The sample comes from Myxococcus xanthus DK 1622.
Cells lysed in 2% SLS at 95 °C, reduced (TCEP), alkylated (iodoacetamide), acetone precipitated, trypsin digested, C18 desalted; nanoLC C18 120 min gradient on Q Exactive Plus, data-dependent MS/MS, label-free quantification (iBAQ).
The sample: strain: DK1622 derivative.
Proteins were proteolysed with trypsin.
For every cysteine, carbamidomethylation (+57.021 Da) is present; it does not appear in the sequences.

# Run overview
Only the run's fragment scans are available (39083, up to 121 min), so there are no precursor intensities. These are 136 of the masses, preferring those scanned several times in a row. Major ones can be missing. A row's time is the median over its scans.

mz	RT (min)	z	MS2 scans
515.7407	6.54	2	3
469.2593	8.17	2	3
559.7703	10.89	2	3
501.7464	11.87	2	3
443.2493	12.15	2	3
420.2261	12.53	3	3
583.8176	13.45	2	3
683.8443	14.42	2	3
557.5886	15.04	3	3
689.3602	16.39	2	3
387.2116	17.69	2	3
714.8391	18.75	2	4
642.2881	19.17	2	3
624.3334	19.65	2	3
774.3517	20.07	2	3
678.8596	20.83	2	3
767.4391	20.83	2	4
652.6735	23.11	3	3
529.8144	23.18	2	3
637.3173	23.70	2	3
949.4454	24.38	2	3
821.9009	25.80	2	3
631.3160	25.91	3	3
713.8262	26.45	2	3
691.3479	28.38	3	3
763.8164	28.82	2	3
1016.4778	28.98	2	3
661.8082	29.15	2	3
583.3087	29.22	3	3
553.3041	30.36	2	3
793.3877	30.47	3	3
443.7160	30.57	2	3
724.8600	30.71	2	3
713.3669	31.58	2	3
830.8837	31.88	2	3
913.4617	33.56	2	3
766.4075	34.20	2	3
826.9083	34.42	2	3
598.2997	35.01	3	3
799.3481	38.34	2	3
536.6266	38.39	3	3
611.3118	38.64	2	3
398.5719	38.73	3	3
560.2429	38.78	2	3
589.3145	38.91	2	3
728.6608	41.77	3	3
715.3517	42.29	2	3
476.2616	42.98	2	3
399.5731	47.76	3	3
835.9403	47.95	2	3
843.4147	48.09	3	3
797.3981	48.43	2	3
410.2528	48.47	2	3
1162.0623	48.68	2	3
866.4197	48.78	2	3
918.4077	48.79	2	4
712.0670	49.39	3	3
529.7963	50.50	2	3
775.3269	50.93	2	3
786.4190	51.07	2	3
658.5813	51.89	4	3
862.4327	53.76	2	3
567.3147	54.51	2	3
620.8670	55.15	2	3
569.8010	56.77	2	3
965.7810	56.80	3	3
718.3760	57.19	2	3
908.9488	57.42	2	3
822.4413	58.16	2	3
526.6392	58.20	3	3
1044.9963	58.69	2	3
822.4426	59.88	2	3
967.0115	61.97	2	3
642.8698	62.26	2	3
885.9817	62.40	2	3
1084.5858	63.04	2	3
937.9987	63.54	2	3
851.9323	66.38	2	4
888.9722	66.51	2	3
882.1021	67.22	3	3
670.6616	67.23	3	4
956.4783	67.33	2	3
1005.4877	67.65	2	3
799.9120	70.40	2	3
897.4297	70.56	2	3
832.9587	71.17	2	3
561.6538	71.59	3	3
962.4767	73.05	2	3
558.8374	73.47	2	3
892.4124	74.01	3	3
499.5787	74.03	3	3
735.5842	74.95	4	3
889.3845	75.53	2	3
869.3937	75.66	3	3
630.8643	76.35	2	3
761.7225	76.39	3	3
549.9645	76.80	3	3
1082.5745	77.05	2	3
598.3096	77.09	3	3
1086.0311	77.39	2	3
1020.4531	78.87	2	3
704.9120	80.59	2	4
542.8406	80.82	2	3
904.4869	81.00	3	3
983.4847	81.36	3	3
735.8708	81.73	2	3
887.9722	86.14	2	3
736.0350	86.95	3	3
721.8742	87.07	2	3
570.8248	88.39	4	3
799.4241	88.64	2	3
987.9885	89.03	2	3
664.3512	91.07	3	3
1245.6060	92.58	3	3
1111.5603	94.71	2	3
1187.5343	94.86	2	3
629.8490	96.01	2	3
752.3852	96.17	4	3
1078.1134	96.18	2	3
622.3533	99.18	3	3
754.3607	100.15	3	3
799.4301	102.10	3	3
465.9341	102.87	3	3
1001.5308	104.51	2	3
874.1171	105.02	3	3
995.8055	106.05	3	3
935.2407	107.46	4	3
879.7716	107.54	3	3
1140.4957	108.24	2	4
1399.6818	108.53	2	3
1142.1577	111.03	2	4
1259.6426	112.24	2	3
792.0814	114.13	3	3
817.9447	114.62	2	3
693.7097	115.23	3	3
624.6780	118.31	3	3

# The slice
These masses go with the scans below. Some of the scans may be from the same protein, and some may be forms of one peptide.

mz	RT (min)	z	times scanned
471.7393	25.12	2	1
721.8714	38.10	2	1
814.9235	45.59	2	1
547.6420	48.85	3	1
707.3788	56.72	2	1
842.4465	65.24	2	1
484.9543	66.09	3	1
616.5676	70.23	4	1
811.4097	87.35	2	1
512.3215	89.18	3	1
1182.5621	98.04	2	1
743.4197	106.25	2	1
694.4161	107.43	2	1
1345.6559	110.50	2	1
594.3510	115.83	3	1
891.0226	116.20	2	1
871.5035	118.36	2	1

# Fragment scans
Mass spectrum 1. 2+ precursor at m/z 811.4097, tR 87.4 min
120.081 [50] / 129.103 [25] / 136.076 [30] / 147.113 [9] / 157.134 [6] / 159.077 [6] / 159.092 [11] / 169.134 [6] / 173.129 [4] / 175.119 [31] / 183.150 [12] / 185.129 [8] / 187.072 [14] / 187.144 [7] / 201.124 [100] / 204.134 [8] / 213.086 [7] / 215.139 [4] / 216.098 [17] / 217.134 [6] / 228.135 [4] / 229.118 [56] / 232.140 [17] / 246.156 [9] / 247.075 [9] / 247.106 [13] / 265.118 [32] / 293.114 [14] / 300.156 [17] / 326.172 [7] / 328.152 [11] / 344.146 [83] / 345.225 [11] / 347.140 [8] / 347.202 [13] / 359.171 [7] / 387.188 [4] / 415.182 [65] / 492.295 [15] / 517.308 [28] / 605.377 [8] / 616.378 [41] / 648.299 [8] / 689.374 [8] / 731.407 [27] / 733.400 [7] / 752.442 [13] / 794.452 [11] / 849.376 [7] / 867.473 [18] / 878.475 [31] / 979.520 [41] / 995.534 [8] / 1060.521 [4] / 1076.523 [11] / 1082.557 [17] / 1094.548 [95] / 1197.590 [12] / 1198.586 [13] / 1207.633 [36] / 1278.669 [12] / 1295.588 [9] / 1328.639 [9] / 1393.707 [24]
Peaks accounted for: {"y1 +R": 175.119, "y2 +A": 246.156, "y3 +T": 347.202, "y5 +GL": 517.308, "y6 +V": 616.378, "y7 +D": 731.407, "y8 +F": 878.475, "y9 +T": 979.520, "y10 +D": 1094.548, "y11 +L": 1207.633, "y12 +A": 1278.669, "y13 +D": 1393.707, "b2 +DI": 229.118, "b3 +D": 344.146, "b4 +A": 415.182, "a2": 201.124, "a4": 387.188, "internal AL-CO": 157.134, "internal DA-CO": 159.077, "internal AL": 185.129, "internal DA": 187.072, "internal LT-CO": 187.144, "internal LT": 215.139, "internal IDA": 300.156, "immonium F": 120.081}
Ranking:
#1 DIDALDTFDVGLTAR | 0.99
Source protein: Signal peptide peptidase SppA, 36K type (sppA, Q1D9H3)

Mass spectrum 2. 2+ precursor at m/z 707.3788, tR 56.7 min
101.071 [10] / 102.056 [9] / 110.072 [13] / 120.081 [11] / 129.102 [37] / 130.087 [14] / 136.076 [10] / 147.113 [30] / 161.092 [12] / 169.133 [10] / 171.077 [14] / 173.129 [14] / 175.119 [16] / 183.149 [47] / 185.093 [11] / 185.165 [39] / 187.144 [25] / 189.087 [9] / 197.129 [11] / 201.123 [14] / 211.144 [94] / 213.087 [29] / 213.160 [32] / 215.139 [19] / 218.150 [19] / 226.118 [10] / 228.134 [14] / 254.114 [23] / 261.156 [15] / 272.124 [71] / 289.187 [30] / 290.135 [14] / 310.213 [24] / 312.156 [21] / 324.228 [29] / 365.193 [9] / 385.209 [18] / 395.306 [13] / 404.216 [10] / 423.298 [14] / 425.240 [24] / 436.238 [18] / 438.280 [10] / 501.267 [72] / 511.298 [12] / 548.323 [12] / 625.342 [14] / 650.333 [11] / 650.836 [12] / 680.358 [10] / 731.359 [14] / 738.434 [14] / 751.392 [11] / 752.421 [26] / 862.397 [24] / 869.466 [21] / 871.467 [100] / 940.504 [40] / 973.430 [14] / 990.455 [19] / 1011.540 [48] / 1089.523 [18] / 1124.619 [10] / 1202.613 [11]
Peaks accounted for: {"y1 +K": 147.113, "y2 +N": 261.156, "y4 +HI": 511.298, "y5 +N": 625.342, "y7 +MI": 869.466, "y8 +A": 940.504, "y9 +A": 1011.540, "y10 +L": 1124.619, "b2 +ST": 189.087, "b3 +T": 290.135, "y1-H2O": 129.102, "y1-NH3": 130.087, "b2-H2O": 171.077, "b3-H2O": 272.124, "b4-H2O": 385.209, "a2": 161.092, "internal INH": 365.193, "immonium H": 110.072}
Ranking:
#1 STTLAAMINHINK | 0.99
Source protein: PilT-like protein (Q8VQX8)

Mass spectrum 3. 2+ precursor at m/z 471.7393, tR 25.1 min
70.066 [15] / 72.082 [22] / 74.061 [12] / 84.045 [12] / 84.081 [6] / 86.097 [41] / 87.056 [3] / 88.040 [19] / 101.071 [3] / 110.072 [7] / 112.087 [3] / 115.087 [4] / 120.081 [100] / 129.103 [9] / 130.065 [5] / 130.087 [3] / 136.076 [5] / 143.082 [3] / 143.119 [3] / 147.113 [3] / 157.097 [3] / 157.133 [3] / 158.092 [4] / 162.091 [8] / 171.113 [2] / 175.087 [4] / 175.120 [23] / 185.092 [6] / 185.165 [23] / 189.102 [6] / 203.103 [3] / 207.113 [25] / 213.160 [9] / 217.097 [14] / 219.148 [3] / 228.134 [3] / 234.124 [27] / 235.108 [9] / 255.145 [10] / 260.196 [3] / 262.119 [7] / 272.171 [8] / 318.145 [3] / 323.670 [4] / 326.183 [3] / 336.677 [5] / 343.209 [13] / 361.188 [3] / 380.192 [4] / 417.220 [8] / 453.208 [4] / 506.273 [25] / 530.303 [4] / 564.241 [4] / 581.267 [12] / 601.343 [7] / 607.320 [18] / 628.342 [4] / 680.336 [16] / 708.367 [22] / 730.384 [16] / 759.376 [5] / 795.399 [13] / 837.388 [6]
Peaks accounted for: {"y1 +R": 175.120, "y2 +P": 272.171, "y3 +A": 343.209, "y4 +Y": 506.273, "y5 +T": 607.320, "y6 +T": 708.367, "y7 +S": 795.399, "b2 +FS": 235.108, "y1-NH3": 158.092, "y2-NH3": 255.145, "y3-NH3": 326.183, "b2-H2O": 217.097, "b3-H2O": 318.145, "a2": 207.113, "internal TT-H2O": 185.092, "internal TT": 203.103, "immonium P": 70.066, "immonium T": 74.061, "immonium R-NH3": 112.087, "immonium F": 120.081, "immonium Y": 136.076}
Ranking:
#1 FSTTYAPR | 0.99
Source protein: Signal peptide peptidase SppA, 36K type (sppA, Q1D9H3)

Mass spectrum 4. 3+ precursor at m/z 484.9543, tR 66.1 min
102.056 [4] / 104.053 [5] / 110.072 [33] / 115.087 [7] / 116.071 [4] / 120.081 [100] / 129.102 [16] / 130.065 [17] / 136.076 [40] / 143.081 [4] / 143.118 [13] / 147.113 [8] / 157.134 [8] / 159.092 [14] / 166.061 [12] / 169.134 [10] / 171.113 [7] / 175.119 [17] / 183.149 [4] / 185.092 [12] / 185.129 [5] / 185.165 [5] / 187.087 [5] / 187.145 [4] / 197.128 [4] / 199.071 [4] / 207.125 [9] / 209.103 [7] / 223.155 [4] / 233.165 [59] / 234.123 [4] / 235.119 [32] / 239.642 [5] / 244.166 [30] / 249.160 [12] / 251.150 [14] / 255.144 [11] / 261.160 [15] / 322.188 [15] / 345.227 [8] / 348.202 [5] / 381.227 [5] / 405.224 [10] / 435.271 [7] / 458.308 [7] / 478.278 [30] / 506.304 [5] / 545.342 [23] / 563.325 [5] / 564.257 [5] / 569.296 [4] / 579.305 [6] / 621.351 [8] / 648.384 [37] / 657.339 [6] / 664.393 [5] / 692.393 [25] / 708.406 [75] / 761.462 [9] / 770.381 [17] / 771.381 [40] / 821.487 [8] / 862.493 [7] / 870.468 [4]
Peaks accounted for: {"y1 +K": 147.113, "y2 +P": 244.166, "y3 +H": 381.227, "y4 +P": 478.278, "y4²⁺": 239.642, "y6 +GL": 648.384, "y7 +L": 761.462, "b2 +LH": 251.150, "b3 +A": 322.188, "b4 +L": 435.271, "b5 +W": 621.351, "b6 +A": 692.393, "b8 +LG": 862.493, "y1-H2O": 129.102, "a2": 223.155, "a6": 664.393, "internal LPH": 348.202, "internal GLPH": 405.224, "immonium H": 110.072, "immonium W": 159.092}
Ranking:
#1 LHALWALGLPHPK | 0.99
Source protein: Signal peptide peptidase SppA, 36K type (sppA, Q1D9H3)
Looks chimeric with: FLYSLGIR/2 at m/z 484.78, with y1 175.119, b2 261.160, y3 345.227, y4 458.308, y5 545.342, y6 708.406, y7 821.487

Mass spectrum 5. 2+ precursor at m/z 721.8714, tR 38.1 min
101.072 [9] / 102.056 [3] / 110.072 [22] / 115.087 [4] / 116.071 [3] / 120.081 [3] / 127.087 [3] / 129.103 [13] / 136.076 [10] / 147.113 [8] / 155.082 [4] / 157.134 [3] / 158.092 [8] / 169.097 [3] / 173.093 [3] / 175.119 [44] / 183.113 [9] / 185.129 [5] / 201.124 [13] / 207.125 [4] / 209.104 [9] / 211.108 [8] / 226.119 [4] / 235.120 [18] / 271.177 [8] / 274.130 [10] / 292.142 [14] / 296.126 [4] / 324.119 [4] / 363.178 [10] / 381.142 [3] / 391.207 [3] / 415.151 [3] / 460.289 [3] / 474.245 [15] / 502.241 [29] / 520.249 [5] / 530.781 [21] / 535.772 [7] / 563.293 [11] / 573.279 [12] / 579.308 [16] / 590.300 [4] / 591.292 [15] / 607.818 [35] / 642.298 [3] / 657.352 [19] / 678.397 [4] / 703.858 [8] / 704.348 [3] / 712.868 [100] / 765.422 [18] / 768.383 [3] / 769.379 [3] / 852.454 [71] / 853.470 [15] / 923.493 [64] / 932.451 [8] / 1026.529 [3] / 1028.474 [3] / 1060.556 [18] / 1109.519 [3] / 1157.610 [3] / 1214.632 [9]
Peaks accounted for: {"y1 +R": 175.119, "y4 +TAI": 460.289, "y6 +FA": 678.397, "y7 +S": 765.422, "y8 +S": 852.454, "y9 +A": 923.493, "y10 +H": 1060.556, "y10²⁺": 530.781, "y11 +P": 1157.610, "y11²⁺": 579.308, "y12 +G": 1214.632, "y12²⁺": 607.818, "y13²⁺ +V": 657.352, "b5": 520.249, "b6 +A": 591.292, "y1-NH3": 158.092, "y2-NH3": 271.177, "b2-H2O": 211.108, "b5-H2O": 502.241, "b6-H2O": 573.279, "a1": 102.056, "a2": 201.124, "a6": 563.293, "precursor-H2O²⁺": 712.868, "internal GP-CO": 127.087, "internal GP": 155.082, "internal AI-CO": 157.134, "internal AT": 173.093, "internal AI": 185.129, "internal PH-CO": 207.125, "internal HA": 209.104, "internal PH": 235.120, "internal GPH": 292.142, "internal GPHA": 363.178, "internal VGPH": 391.207, "immonium H": 110.072, "immonium F": 120.081}
Ranking:
#1 EVGPHASSFATAIR | 0.99
Source protein: PilT-like protein (Q8VQX8)

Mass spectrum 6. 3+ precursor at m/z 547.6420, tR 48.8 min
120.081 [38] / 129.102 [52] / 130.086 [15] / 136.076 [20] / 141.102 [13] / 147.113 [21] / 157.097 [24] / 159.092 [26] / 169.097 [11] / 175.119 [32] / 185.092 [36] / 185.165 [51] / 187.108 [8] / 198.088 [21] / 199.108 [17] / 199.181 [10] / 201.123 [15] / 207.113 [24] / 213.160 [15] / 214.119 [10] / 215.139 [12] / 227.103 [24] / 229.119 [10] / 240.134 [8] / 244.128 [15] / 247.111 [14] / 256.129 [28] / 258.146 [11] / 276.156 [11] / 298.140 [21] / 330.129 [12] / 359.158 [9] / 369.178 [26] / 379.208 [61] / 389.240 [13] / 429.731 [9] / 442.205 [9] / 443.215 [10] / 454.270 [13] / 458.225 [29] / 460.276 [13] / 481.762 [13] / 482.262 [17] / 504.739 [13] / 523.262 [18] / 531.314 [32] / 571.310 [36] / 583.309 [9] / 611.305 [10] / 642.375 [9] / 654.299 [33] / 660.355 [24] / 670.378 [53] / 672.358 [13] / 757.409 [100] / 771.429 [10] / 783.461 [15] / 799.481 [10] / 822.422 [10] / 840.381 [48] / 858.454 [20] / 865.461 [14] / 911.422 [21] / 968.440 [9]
Peaks accounted for: {"y1 +K": 147.113, "y2 +E": 276.156, "y3 +L": 389.240, "y4 +A": 460.276, "y5 +A": 531.314, "y6 +E": 660.355, "y7 +P": 757.409, "y7²⁺": 379.208, "y8 +T": 858.454, "y8²⁺": 429.731, "b2 +LV": 213.160, "b5 +KDD": 571.310, "b6 +V": 670.378, "b7 +I": 783.461, "y1-H2O": 129.102, "y1-NH3": 130.086, "y2-H2O": 258.146, "a2": 185.165, "internal PEA": 298.140, "internal DDV": 330.129, "internal KDD": 359.158, "internal PEAA": 369.178, "internal DDVI": 443.215, "internal VKDD": 458.225, "internal PEAAL": 482.262, "internal PEAALE": 611.305}
Ranking:
#1 LVKDDVITPEAALEK | 0.99
Source protein: PilT-like protein (Q8VQX8)

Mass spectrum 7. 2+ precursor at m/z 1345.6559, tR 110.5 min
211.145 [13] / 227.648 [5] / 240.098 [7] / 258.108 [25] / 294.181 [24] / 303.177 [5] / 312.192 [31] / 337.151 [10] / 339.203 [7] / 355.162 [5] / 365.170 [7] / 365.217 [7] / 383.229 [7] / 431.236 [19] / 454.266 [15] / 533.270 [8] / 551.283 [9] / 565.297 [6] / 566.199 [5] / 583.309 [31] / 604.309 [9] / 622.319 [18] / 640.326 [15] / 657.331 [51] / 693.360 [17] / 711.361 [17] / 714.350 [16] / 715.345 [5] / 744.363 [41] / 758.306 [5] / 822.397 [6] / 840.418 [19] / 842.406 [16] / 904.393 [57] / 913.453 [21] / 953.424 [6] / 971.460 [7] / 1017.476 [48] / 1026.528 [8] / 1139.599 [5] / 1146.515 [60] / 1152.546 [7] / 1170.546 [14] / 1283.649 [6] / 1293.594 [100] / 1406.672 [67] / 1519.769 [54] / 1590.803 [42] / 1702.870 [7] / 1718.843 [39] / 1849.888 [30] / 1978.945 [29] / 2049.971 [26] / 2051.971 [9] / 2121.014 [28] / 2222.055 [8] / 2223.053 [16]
Peaks accounted for: {"y2 +QR": 303.177, "y3 +Q": 431.236, "y5 +PE": 657.331, "y6 +S": 744.363, "y7 +C": 904.393, "y8 +I": 1017.476, "y9 +E": 1146.515, "y10 +F": 1293.594, "y11 +L": 1406.672, "y12 +L": 1519.769, "y13 +A": 1590.803, "y14 +Q": 1718.843, "y15 +M": 1849.888, "y16 +E": 1978.945, "y17 +A": 2049.971, "y18 +A": 2121.014, "y19 +T": 2222.055, "b2 +EQ": 258.108, "b3 +P": 355.162, "b6 +LTA": 640.326, "b7 +A": 711.361, "b8 +E": 840.418, "b9 +M": 971.460, "b11 +QA": 1170.546, "b2-H2O": 240.098, "b3-H2O": 337.151, "b5-H2O": 551.283, "b6-H2O": 622.319, "b7-H2O": 693.360, "b8-H2O": 822.397, "b11-H2O": 1152.546, "internal PL": 211.145, "internal PLT-H2O": 294.181, "internal PLT": 312.192, "internal QPL": 339.203, "internal PLTA": 383.229, "internal PLTAA": 454.266, "internal PLTAAE": 583.309, "y19+i": 2223.053}
Ranking:
#1 EQPLTAAEMQALLFEICSPEQQR via the M+1 peak | 0.99
Source protein: PilT-like protein (Q8VQX8)

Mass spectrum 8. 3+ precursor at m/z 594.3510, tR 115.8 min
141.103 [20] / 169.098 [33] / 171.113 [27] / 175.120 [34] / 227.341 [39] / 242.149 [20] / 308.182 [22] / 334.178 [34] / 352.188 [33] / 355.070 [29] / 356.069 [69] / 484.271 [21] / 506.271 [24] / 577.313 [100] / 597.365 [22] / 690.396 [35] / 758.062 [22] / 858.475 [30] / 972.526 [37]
Peaks accounted for: {"y1 +R": 175.120, "y4 +SMI": 506.271, "y5 +A": 577.313, "y6 +I": 690.396, "y8 +PA": 858.475, "y10 +GG": 972.526, "b2 +VA": 171.113, "b3 +A": 242.149, "b5 +LE": 484.271, "b6 +I": 597.365, "internal PA-CO": 141.103, "internal PA": 169.098}
Ranking:
#1 VAALEILVGGPAIASMIR | 0.99
Source protein: PilT-like protein (Q8VQX8)

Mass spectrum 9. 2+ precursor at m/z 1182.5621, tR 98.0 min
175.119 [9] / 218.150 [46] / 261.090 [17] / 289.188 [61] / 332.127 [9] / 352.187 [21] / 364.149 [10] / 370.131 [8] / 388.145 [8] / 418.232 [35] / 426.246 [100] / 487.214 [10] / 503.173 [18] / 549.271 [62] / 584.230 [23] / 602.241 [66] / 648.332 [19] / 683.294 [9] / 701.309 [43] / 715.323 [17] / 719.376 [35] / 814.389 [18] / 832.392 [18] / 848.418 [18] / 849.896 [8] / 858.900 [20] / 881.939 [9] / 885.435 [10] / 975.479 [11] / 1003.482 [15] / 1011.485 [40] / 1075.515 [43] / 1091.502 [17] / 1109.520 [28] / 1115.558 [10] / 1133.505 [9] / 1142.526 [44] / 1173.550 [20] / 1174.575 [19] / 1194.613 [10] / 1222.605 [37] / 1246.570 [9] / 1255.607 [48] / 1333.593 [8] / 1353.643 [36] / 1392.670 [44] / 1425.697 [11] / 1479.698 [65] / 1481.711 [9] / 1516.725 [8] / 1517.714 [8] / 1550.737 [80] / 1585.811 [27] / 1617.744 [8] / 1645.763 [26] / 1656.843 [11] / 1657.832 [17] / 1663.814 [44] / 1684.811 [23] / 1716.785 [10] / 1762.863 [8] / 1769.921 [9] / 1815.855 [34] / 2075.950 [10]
Peaks accounted for: {"y2 +AK": 218.150, "y3 +A": 289.188, "y4 +E": 418.232, "y5 +M": 549.271, "y6 +V": 648.332, "y7 +A": 719.376, "y8 +E": 848.418, "y9 +Y": 1011.485, "y10 +M": 1142.526, "y11 +L": 1255.607, "y12 +H": 1392.670, "y13 +S": 1479.698, "y14 +A": 1550.737, "y15 +L": 1663.814, "y16 +V": 1762.863, "y16²⁺": 881.939, "y19²⁺ +GGE": 1003.482, "y21²⁺ +SG": 1075.515, "b7": 602.241, "b8 +V": 701.309, "b9 +L": 814.389, "b10 +A": 885.435, "b12 +SH": 1109.520, "b13 +L": 1222.605, "b14 +M": 1353.643, "b15 +Y": 1516.725, "b16 +E": 1645.763, "b17 +A": 1716.785, "b17²⁺": 858.900, "b18 +V": 1815.855, "b20 +ME": 2075.950, "b7-H2O": 584.230, "b8-H2O": 683.294, "b12-H2O": 1091.502, "b17-H2O²⁺": 849.896, "a13": 1194.613, "precursor-H2O²⁺": 1173.550, "internal ME": 261.090, "internal MEA": 332.127, "internal YEA": 364.149}
Ranking:
#1 VDSGGGEVLASHLMYEAVMEAAK | 0.99
Source protein: Signal peptide peptidase SppA, 36K type (sppA, Q1D9H3)

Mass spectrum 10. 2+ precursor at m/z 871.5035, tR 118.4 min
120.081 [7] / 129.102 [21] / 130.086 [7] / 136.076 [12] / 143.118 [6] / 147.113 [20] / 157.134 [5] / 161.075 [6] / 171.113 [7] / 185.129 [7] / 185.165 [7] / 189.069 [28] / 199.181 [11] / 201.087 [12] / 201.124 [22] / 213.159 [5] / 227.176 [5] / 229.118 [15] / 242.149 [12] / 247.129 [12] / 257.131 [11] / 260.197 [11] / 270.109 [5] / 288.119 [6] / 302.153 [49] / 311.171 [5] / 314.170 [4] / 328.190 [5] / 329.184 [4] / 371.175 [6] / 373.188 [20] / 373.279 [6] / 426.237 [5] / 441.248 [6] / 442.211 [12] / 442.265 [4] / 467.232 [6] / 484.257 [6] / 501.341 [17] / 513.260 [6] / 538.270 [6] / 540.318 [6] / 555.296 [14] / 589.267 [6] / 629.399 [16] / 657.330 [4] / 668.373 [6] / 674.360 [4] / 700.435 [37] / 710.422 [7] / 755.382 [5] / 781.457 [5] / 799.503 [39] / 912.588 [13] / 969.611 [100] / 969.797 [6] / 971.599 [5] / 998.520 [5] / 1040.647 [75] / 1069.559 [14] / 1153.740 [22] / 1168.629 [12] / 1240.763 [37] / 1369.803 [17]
Peaks accounted for: {"y1 +K": 147.113, "y2 +I": 260.197, "y3 +L": 373.279, "y4 +Q": 501.341, "y5 +Q": 629.399, "y6 +A": 700.435, "y7 +V": 799.503, "y8 +I": 912.588, "y9 +G": 969.611, "y10 +A": 1040.647, "y11 +L": 1153.740, "y12 +S": 1240.763, "y13 +E": 1369.803, "b2 +GM": 189.069, "b3 +L": 302.153, "b4 +A": 373.188, "b6 +ES": 589.267, "y1-H2O": 129.102, "y1-NH3": 130.086, "b8-H2O": 755.382, "a2": 161.075, "internal GI-CO": 143.118, "internal LA-CO": 157.134, "internal GI": 171.113, "internal LA": 185.129, "internal IV-CO": 185.165, "internal LI-CO": 199.181, "internal AE": 201.087, "internal SL": 201.124, "internal IV": 213.159, "internal LI": 227.176, "internal QL": 242.149, "internal AES-H2O": 270.109, "internal AES": 288.119, "internal LAE": 314.170, "internal SLAG": 329.184, "internal AQQL": 441.248}
Ranking:
#1 GMLAESLAGIVAQQLIK | 0.90
Source protein: PilT-like protein (Q8VQX8)

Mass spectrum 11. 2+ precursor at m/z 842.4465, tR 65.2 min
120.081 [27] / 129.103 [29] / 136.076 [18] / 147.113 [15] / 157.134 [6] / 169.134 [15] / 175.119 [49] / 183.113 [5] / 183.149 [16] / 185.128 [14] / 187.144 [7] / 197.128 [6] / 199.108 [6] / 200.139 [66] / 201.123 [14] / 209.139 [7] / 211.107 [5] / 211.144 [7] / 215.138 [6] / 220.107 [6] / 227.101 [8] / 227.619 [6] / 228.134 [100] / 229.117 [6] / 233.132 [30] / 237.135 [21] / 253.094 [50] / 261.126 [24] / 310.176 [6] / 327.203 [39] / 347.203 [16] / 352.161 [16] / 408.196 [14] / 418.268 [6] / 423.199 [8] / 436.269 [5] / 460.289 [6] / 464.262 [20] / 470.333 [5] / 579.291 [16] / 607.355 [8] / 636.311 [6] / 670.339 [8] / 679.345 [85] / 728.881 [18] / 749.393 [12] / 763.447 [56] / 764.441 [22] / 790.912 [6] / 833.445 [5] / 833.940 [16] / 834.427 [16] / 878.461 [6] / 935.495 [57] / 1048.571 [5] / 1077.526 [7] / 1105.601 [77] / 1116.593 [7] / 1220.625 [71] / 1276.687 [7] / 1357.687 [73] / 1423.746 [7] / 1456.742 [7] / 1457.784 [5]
Peaks accounted for: {"y1 +R": 175.119, "y3 +AT": 347.203, "y4 +L": 460.289, "y5 +F": 607.355, "y7 +GV": 763.447, "y9 +GD": 935.495, "y10 +L": 1048.571, "y11 +G": 1105.601, "y12 +D": 1220.625, "y13 +H": 1357.687, "y13²⁺": 679.345, "y14 +V": 1456.742, "y14²⁺": 728.881, "b2 +NL": 228.134, "b3 +V": 327.203, "b4 +H": 464.262, "b5 +D": 579.291, "b6 +G": 636.311, "b7 +L": 749.393, "b11": 1077.526, "y13-H2O²⁺": 670.339, "b2-NH3": 211.107, "b3-NH3": 310.176, "a2": 200.139, "a4": 436.269, "precursor-H2O²⁺": 833.445, "precursor-NH3²⁺": 833.940, "internal LA-CO": 157.134, "internal LA": 185.128, "internal VH-CO": 209.139, "internal VH": 237.135, "internal HD": 253.094, "internal VHD": 352.161, "internal HDGL": 423.199, "immonium F": 120.081}
Ranking:
#1 NLVHDGLGDGVFLATR | 0.99
Source protein: Signal peptide peptidase SppA, 36K type (sppA, Q1D9H3)

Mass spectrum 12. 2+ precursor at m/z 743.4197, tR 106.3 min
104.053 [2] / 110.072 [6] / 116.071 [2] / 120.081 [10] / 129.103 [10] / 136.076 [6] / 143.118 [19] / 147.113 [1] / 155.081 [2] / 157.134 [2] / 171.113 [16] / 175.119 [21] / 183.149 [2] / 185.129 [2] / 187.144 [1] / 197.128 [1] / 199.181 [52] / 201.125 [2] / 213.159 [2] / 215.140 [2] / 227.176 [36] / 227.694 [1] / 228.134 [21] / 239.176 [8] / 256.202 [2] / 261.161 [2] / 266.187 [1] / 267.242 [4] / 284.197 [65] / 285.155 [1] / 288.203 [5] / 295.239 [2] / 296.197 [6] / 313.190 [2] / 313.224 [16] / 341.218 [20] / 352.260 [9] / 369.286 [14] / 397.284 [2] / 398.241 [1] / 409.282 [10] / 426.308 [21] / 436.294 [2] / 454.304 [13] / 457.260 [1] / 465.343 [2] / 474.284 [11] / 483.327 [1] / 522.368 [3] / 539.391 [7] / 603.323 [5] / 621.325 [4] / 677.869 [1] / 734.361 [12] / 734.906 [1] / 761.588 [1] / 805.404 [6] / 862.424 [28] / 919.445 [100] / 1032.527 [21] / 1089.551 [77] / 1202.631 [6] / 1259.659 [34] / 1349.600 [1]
Peaks accounted for: {"y1 +R": 175.119, "y2 +I": 288.203, "y3 +W": 474.284, "y4 +E": 603.323, "y5 +M": 734.361, "y6 +A": 805.404, "y7 +G": 862.424, "y8 +G": 919.445, "y9 +L": 1032.527, "y10 +G": 1089.551, "y11 +L": 1202.631, "y12 +G": 1259.659, "b2 +LL": 227.176, "b3 +G": 284.197, "b4 +L": 397.284, "b5 +G": 454.304, "y3-NH3": 457.260, "y12-H2O²⁺": 621.325, "y13-H2O²⁺": 677.869, "b3-H2O": 266.187, "b5-H2O": 436.294, "a2": 199.181, "a3": 256.202, "a4": 369.286, "a5": 426.308, "precursor-NH3²⁺": 734.906, "internal LG-CO": 143.118, "internal LG": 171.113, "internal GLG": 228.134, "internal GLGG": 285.155, "internal LGLG": 341.218, "immonium M": 104.053}
Ranking:
#1 LLGLGLGGAMEWIR | 0.99
Source protein: Signal peptide peptidase SppA, 36K type (sppA, Q1D9H3)

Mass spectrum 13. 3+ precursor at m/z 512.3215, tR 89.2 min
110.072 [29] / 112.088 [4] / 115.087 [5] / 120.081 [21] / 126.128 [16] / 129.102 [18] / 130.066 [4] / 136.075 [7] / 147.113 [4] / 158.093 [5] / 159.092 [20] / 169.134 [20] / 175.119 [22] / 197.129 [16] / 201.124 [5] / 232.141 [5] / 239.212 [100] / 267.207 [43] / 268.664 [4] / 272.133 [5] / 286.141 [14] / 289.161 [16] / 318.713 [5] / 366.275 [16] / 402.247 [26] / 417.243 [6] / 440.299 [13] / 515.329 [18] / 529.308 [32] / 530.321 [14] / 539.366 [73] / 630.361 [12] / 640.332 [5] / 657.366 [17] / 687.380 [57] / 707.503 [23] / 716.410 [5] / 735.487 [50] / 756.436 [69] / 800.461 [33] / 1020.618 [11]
Peaks accounted for: {"y1 +R": 175.119, "y2 +G": 232.141, "y3 +G": 289.161, "y4 +I": 402.247, "y5 +I": 515.329, "y6 +D": 630.361, "y7 +G": 687.380, "y8 +L": 800.461, "b4": 440.299, "b5 +V": 539.366, "b6²⁺ +P": 318.713, "b7 +V": 735.487, "b10 +LGD": 1020.618, "y1-NH3": 158.093, "y3-NH3": 272.133, "internal VP-CO": 169.134, "internal VP": 197.129, "internal LGD": 286.141, "immonium R-NH3": 112.088}
Ranking:
#1 RIAVVPVLGDIIGGR | 0.99
Source protein: Signal peptide peptidase SppA, 36K type (sppA, Q1D9H3)

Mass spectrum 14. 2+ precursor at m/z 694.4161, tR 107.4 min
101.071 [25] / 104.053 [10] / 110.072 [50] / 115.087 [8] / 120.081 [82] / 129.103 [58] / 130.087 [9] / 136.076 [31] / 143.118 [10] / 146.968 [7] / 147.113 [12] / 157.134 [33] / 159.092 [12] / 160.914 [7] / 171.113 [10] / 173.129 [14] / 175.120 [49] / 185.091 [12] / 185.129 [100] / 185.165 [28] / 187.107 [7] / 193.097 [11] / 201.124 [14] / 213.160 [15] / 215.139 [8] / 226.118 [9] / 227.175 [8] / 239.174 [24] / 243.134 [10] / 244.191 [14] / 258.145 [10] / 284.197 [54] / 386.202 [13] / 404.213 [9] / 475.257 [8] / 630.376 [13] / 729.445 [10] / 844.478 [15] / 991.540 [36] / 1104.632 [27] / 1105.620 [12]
Peaks accounted for: {"y1 +K": 147.113, "y3 +EQ": 404.213, "y5 +LL": 630.376, "y6 +V": 729.445, "y7 +D": 844.478, "y8 +F": 991.540, "y9 +L": 1104.632, "b2 +LA": 185.129, "b3 +V": 284.197, "y1-H2O": 129.103, "y1-NH3": 130.087, "y2-NH3": 258.145, "y3-H2O": 386.202, "a2": 157.134, "internal AV-CO": 143.118, "internal AV": 171.113, "internal VL-CO": 185.165, "internal VL": 213.160, "internal LE-CO": 215.139, "internal LL": 227.175, "internal LE": 243.134, "internal VLFD": 475.257, "immonium Q": 101.071, "immonium F": 120.081}
Ranking:
#1 LAVLFDVLLEQK | 0.99
Source protein: PilT-like protein (Q8VQX8)

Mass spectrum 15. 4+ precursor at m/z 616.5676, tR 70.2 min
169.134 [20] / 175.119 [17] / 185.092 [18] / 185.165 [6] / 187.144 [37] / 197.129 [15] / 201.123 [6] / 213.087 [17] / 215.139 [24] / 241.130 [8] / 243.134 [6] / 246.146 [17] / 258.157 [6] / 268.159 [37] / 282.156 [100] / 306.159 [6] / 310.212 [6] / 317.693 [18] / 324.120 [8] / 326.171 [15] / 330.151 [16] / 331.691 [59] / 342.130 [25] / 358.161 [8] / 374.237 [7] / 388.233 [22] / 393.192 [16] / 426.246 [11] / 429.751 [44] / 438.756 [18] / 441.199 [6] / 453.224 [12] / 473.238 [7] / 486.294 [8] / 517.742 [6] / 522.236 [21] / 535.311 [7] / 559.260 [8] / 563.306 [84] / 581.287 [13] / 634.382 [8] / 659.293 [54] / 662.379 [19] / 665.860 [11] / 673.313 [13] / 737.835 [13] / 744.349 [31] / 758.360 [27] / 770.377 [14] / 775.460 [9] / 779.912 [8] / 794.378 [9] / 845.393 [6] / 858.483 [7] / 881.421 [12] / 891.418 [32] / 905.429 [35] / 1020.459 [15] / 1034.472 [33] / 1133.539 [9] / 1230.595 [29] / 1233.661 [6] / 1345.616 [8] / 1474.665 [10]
Peaks accounted for: {"y1 +R": 175.119, "y2 +M": 306.159, "y3 +S": 393.192, "y4 +E": 522.236, "y5 +H": 659.293, "y5²⁺": 330.151, "y6 +V": 758.360, "y7 +F": 905.429, "y7²⁺": 453.224, "y8 +E": 1034.472, "y8²⁺": 517.742, "y9 +V": 1133.539, "y10 +P": 1230.595, "y11 +D": 1345.616, "y11²⁺": 673.313, "y12 +E": 1474.665, "y12²⁺": 737.835, "y13²⁺ +I": 794.378, "b2 +TR": 258.157, "b4 +PA": 426.246, "b5 +H": 563.306, "b5²⁺": 282.156, "b6 +V": 662.379, "b6²⁺": 331.691, "b7 +L": 775.460, "b7²⁺": 388.233, "b8²⁺ +T": 438.756, "b11 +IED": 1233.661, "b12²⁺ +P": 665.860, "b14²⁺ +VE": 779.912, "b2-NH3": 241.130, "b8-H2O²⁺": 429.751, "b9-H2O²⁺": 486.294, "a5": 535.311, "a6": 634.382, "internal PV-CO": 169.134, "internal DP-CO": 185.092, "internal LT-CO": 187.144, "internal PV": 197.129, "internal DP": 213.087, "internal LT": 215.139, "internal IE": 243.134, "internal EDP-H2O": 324.120, "internal PVE": 326.171, "internal EDP": 342.130, "internal IED": 358.161, "internal EDPV": 441.199, "internal PVEF": 473.238}
Ranking:
#1 TRPAHVLTIEDPVEFVHESMR | 0.99
Source protein: PilT-like protein (Q8VQX8)

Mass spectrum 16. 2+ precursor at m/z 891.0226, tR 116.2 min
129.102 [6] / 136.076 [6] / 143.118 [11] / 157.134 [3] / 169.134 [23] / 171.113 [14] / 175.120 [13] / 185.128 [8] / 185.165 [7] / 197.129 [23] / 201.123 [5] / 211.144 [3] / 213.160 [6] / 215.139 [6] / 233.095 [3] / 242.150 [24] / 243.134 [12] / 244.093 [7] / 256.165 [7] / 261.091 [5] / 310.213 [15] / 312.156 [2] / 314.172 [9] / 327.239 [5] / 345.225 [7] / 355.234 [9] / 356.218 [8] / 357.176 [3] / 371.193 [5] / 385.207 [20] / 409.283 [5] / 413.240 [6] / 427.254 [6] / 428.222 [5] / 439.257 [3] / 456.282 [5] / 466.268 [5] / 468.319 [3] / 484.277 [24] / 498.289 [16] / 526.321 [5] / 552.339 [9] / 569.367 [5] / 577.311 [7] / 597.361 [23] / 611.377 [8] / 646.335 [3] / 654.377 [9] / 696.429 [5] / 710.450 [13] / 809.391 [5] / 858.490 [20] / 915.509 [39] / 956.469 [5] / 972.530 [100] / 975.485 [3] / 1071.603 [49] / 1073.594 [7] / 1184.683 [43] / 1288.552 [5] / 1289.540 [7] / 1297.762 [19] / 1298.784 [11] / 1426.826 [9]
Same neutral mass as scan 8, at another charge and at about the same time. Recurring here: scan 8's b2, b3, b5, b6, y1, y5, y8 and y10.
Peaks accounted for: {"y1 +R": 175.120, "y5": 577.311, "y8 +PAI": 858.490, "y9 +G": 915.509, "y10 +G": 972.530, "y11 +V": 1071.603, "y12 +L": 1184.683, "y13 +I": 1297.762, "b2 +VA": 171.113, "b3 +A": 242.150, "b4 +L": 355.234, "b5 +E": 484.277, "b6 +I": 597.361, "b7 +L": 710.450, "b5-H2O": 466.268, "a2": 143.118, "a4": 327.239, "a5": 456.282, "a6": 569.367, "internal AL-CO": 157.134, "internal AL": 185.128, "internal LV-CO": 185.165, "internal LV": 213.160, "internal LE-CO": 215.139, "internal LE": 243.134, "internal AAL": 256.165, "internal ALE": 314.172, "internal LEI": 356.218, "internal AALE": 385.207, "internal ALEI": 427.254}
Ranking:
#1 VAALEILVGGPAIASMIR | 0.99
Source protein: PilT-like protein (Q8VQX8)

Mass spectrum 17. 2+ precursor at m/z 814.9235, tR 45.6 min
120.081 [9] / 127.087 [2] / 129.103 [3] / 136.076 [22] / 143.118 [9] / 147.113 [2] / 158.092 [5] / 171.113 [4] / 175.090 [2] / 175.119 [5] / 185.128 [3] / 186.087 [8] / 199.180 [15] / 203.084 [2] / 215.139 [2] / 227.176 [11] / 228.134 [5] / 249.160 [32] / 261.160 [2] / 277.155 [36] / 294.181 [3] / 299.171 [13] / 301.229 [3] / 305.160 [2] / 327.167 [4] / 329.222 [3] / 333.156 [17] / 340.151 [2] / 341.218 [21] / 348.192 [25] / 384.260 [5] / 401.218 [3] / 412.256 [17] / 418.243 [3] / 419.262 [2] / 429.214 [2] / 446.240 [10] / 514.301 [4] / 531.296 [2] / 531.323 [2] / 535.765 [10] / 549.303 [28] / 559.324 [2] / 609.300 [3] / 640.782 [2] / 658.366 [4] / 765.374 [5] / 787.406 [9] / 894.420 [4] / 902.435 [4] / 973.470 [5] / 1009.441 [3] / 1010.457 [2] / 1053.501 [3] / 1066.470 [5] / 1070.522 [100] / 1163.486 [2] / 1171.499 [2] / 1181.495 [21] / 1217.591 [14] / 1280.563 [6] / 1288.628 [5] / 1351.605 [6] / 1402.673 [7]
Peaks accounted for: {"y1 +R": 175.119, "y5": 658.366, "y6 +E": 787.406, "y7 +D": 902.435, "y8 +A": 973.470, "y9 +P": 1070.522, "y9²⁺": 535.765, "y10 +F": 1217.591, "y10²⁺": 609.300, "y11 +A": 1288.628, "y12 +N": 1402.673, "b2 +II": 227.176, "b3 +N": 341.218, "b4 +A": 412.256, "b5 +F": 559.324, "y1-NH3": 158.092, "y9-NH3": 1053.501, "a2": 199.180, "a4": 384.260, "internal NA": 186.087, "internal IN": 228.134, "internal INA": 299.171, "internal NAF": 333.156, "internal INAF": 446.240, "immonium F": 120.081}
Ranking:
#1 IINAFPADEQQQVR | 0.99
Source protein: PilT-like protein (Q8VQX8)

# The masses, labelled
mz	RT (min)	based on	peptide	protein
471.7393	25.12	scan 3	FSTTYAPR	sppA
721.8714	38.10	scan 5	EVGPHASSFATAIR	PilT-like protein (Q8VQX8)
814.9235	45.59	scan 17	IINAFPADEQQQVR	PilT-like protein (Q8VQX8)
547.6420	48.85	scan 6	LVKDDVITPEAALEK	PilT-like protein (Q8VQX8)
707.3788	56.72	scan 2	STTLAAMINHINK	PilT-like protein (Q8VQX8)
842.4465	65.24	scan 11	NLVHDGLGDGVFLATR	sppA
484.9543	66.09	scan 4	LHALWALGLPHPK	sppA
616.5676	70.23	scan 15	TRPAHVLTIEDPVEFVHESMR	PilT-like protein (Q8VQX8)
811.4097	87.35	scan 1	DIDALDTFDVGLTAR	sppA
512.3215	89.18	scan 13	RIAVVPVLGDIIGGR	sppA
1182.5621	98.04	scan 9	VDSGGGEVLASHLMYEAVMEAAK	sppA
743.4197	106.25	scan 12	LLGLGLGGAMEWIR	sppA
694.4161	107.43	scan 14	LAVLFDVLLEQK	PilT-like protein (Q8VQX8)
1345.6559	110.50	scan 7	EQPLTAAEMQALLFEICSPEQQR via the M+1 peak	PilT-like protein (Q8VQX8)
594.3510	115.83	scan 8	VAALEILVGGPAIASMIR	PilT-like protein (Q8VQX8)
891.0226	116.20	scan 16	VAALEILVGGPAIASMIR	PilT-like protein (Q8VQX8)
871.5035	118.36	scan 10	GMLAESLAGIVAQQLIK	PilT-like protein (Q8VQX8)

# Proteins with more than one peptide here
- Scans 1, 3, 4, 9, 11, 12 and 13: 7 peptides of Signal peptide peptidase SppA, 36K type (sppA, Q1D9H3). These scans cover residues 75-104, 140-154, 475-487, 517-524, 536-550 and 587-609 of its 832 residues.
- Scans 2, 5, 6, 7, 8, 10, 14, 15, 16 and 17: 9 peptides of PilT-like protein (Q8VQX8). These scans cover residues 6-17, 42-64, 140-173, 180-193, 243-273, 281-298 and 327-341 of its 369 residues.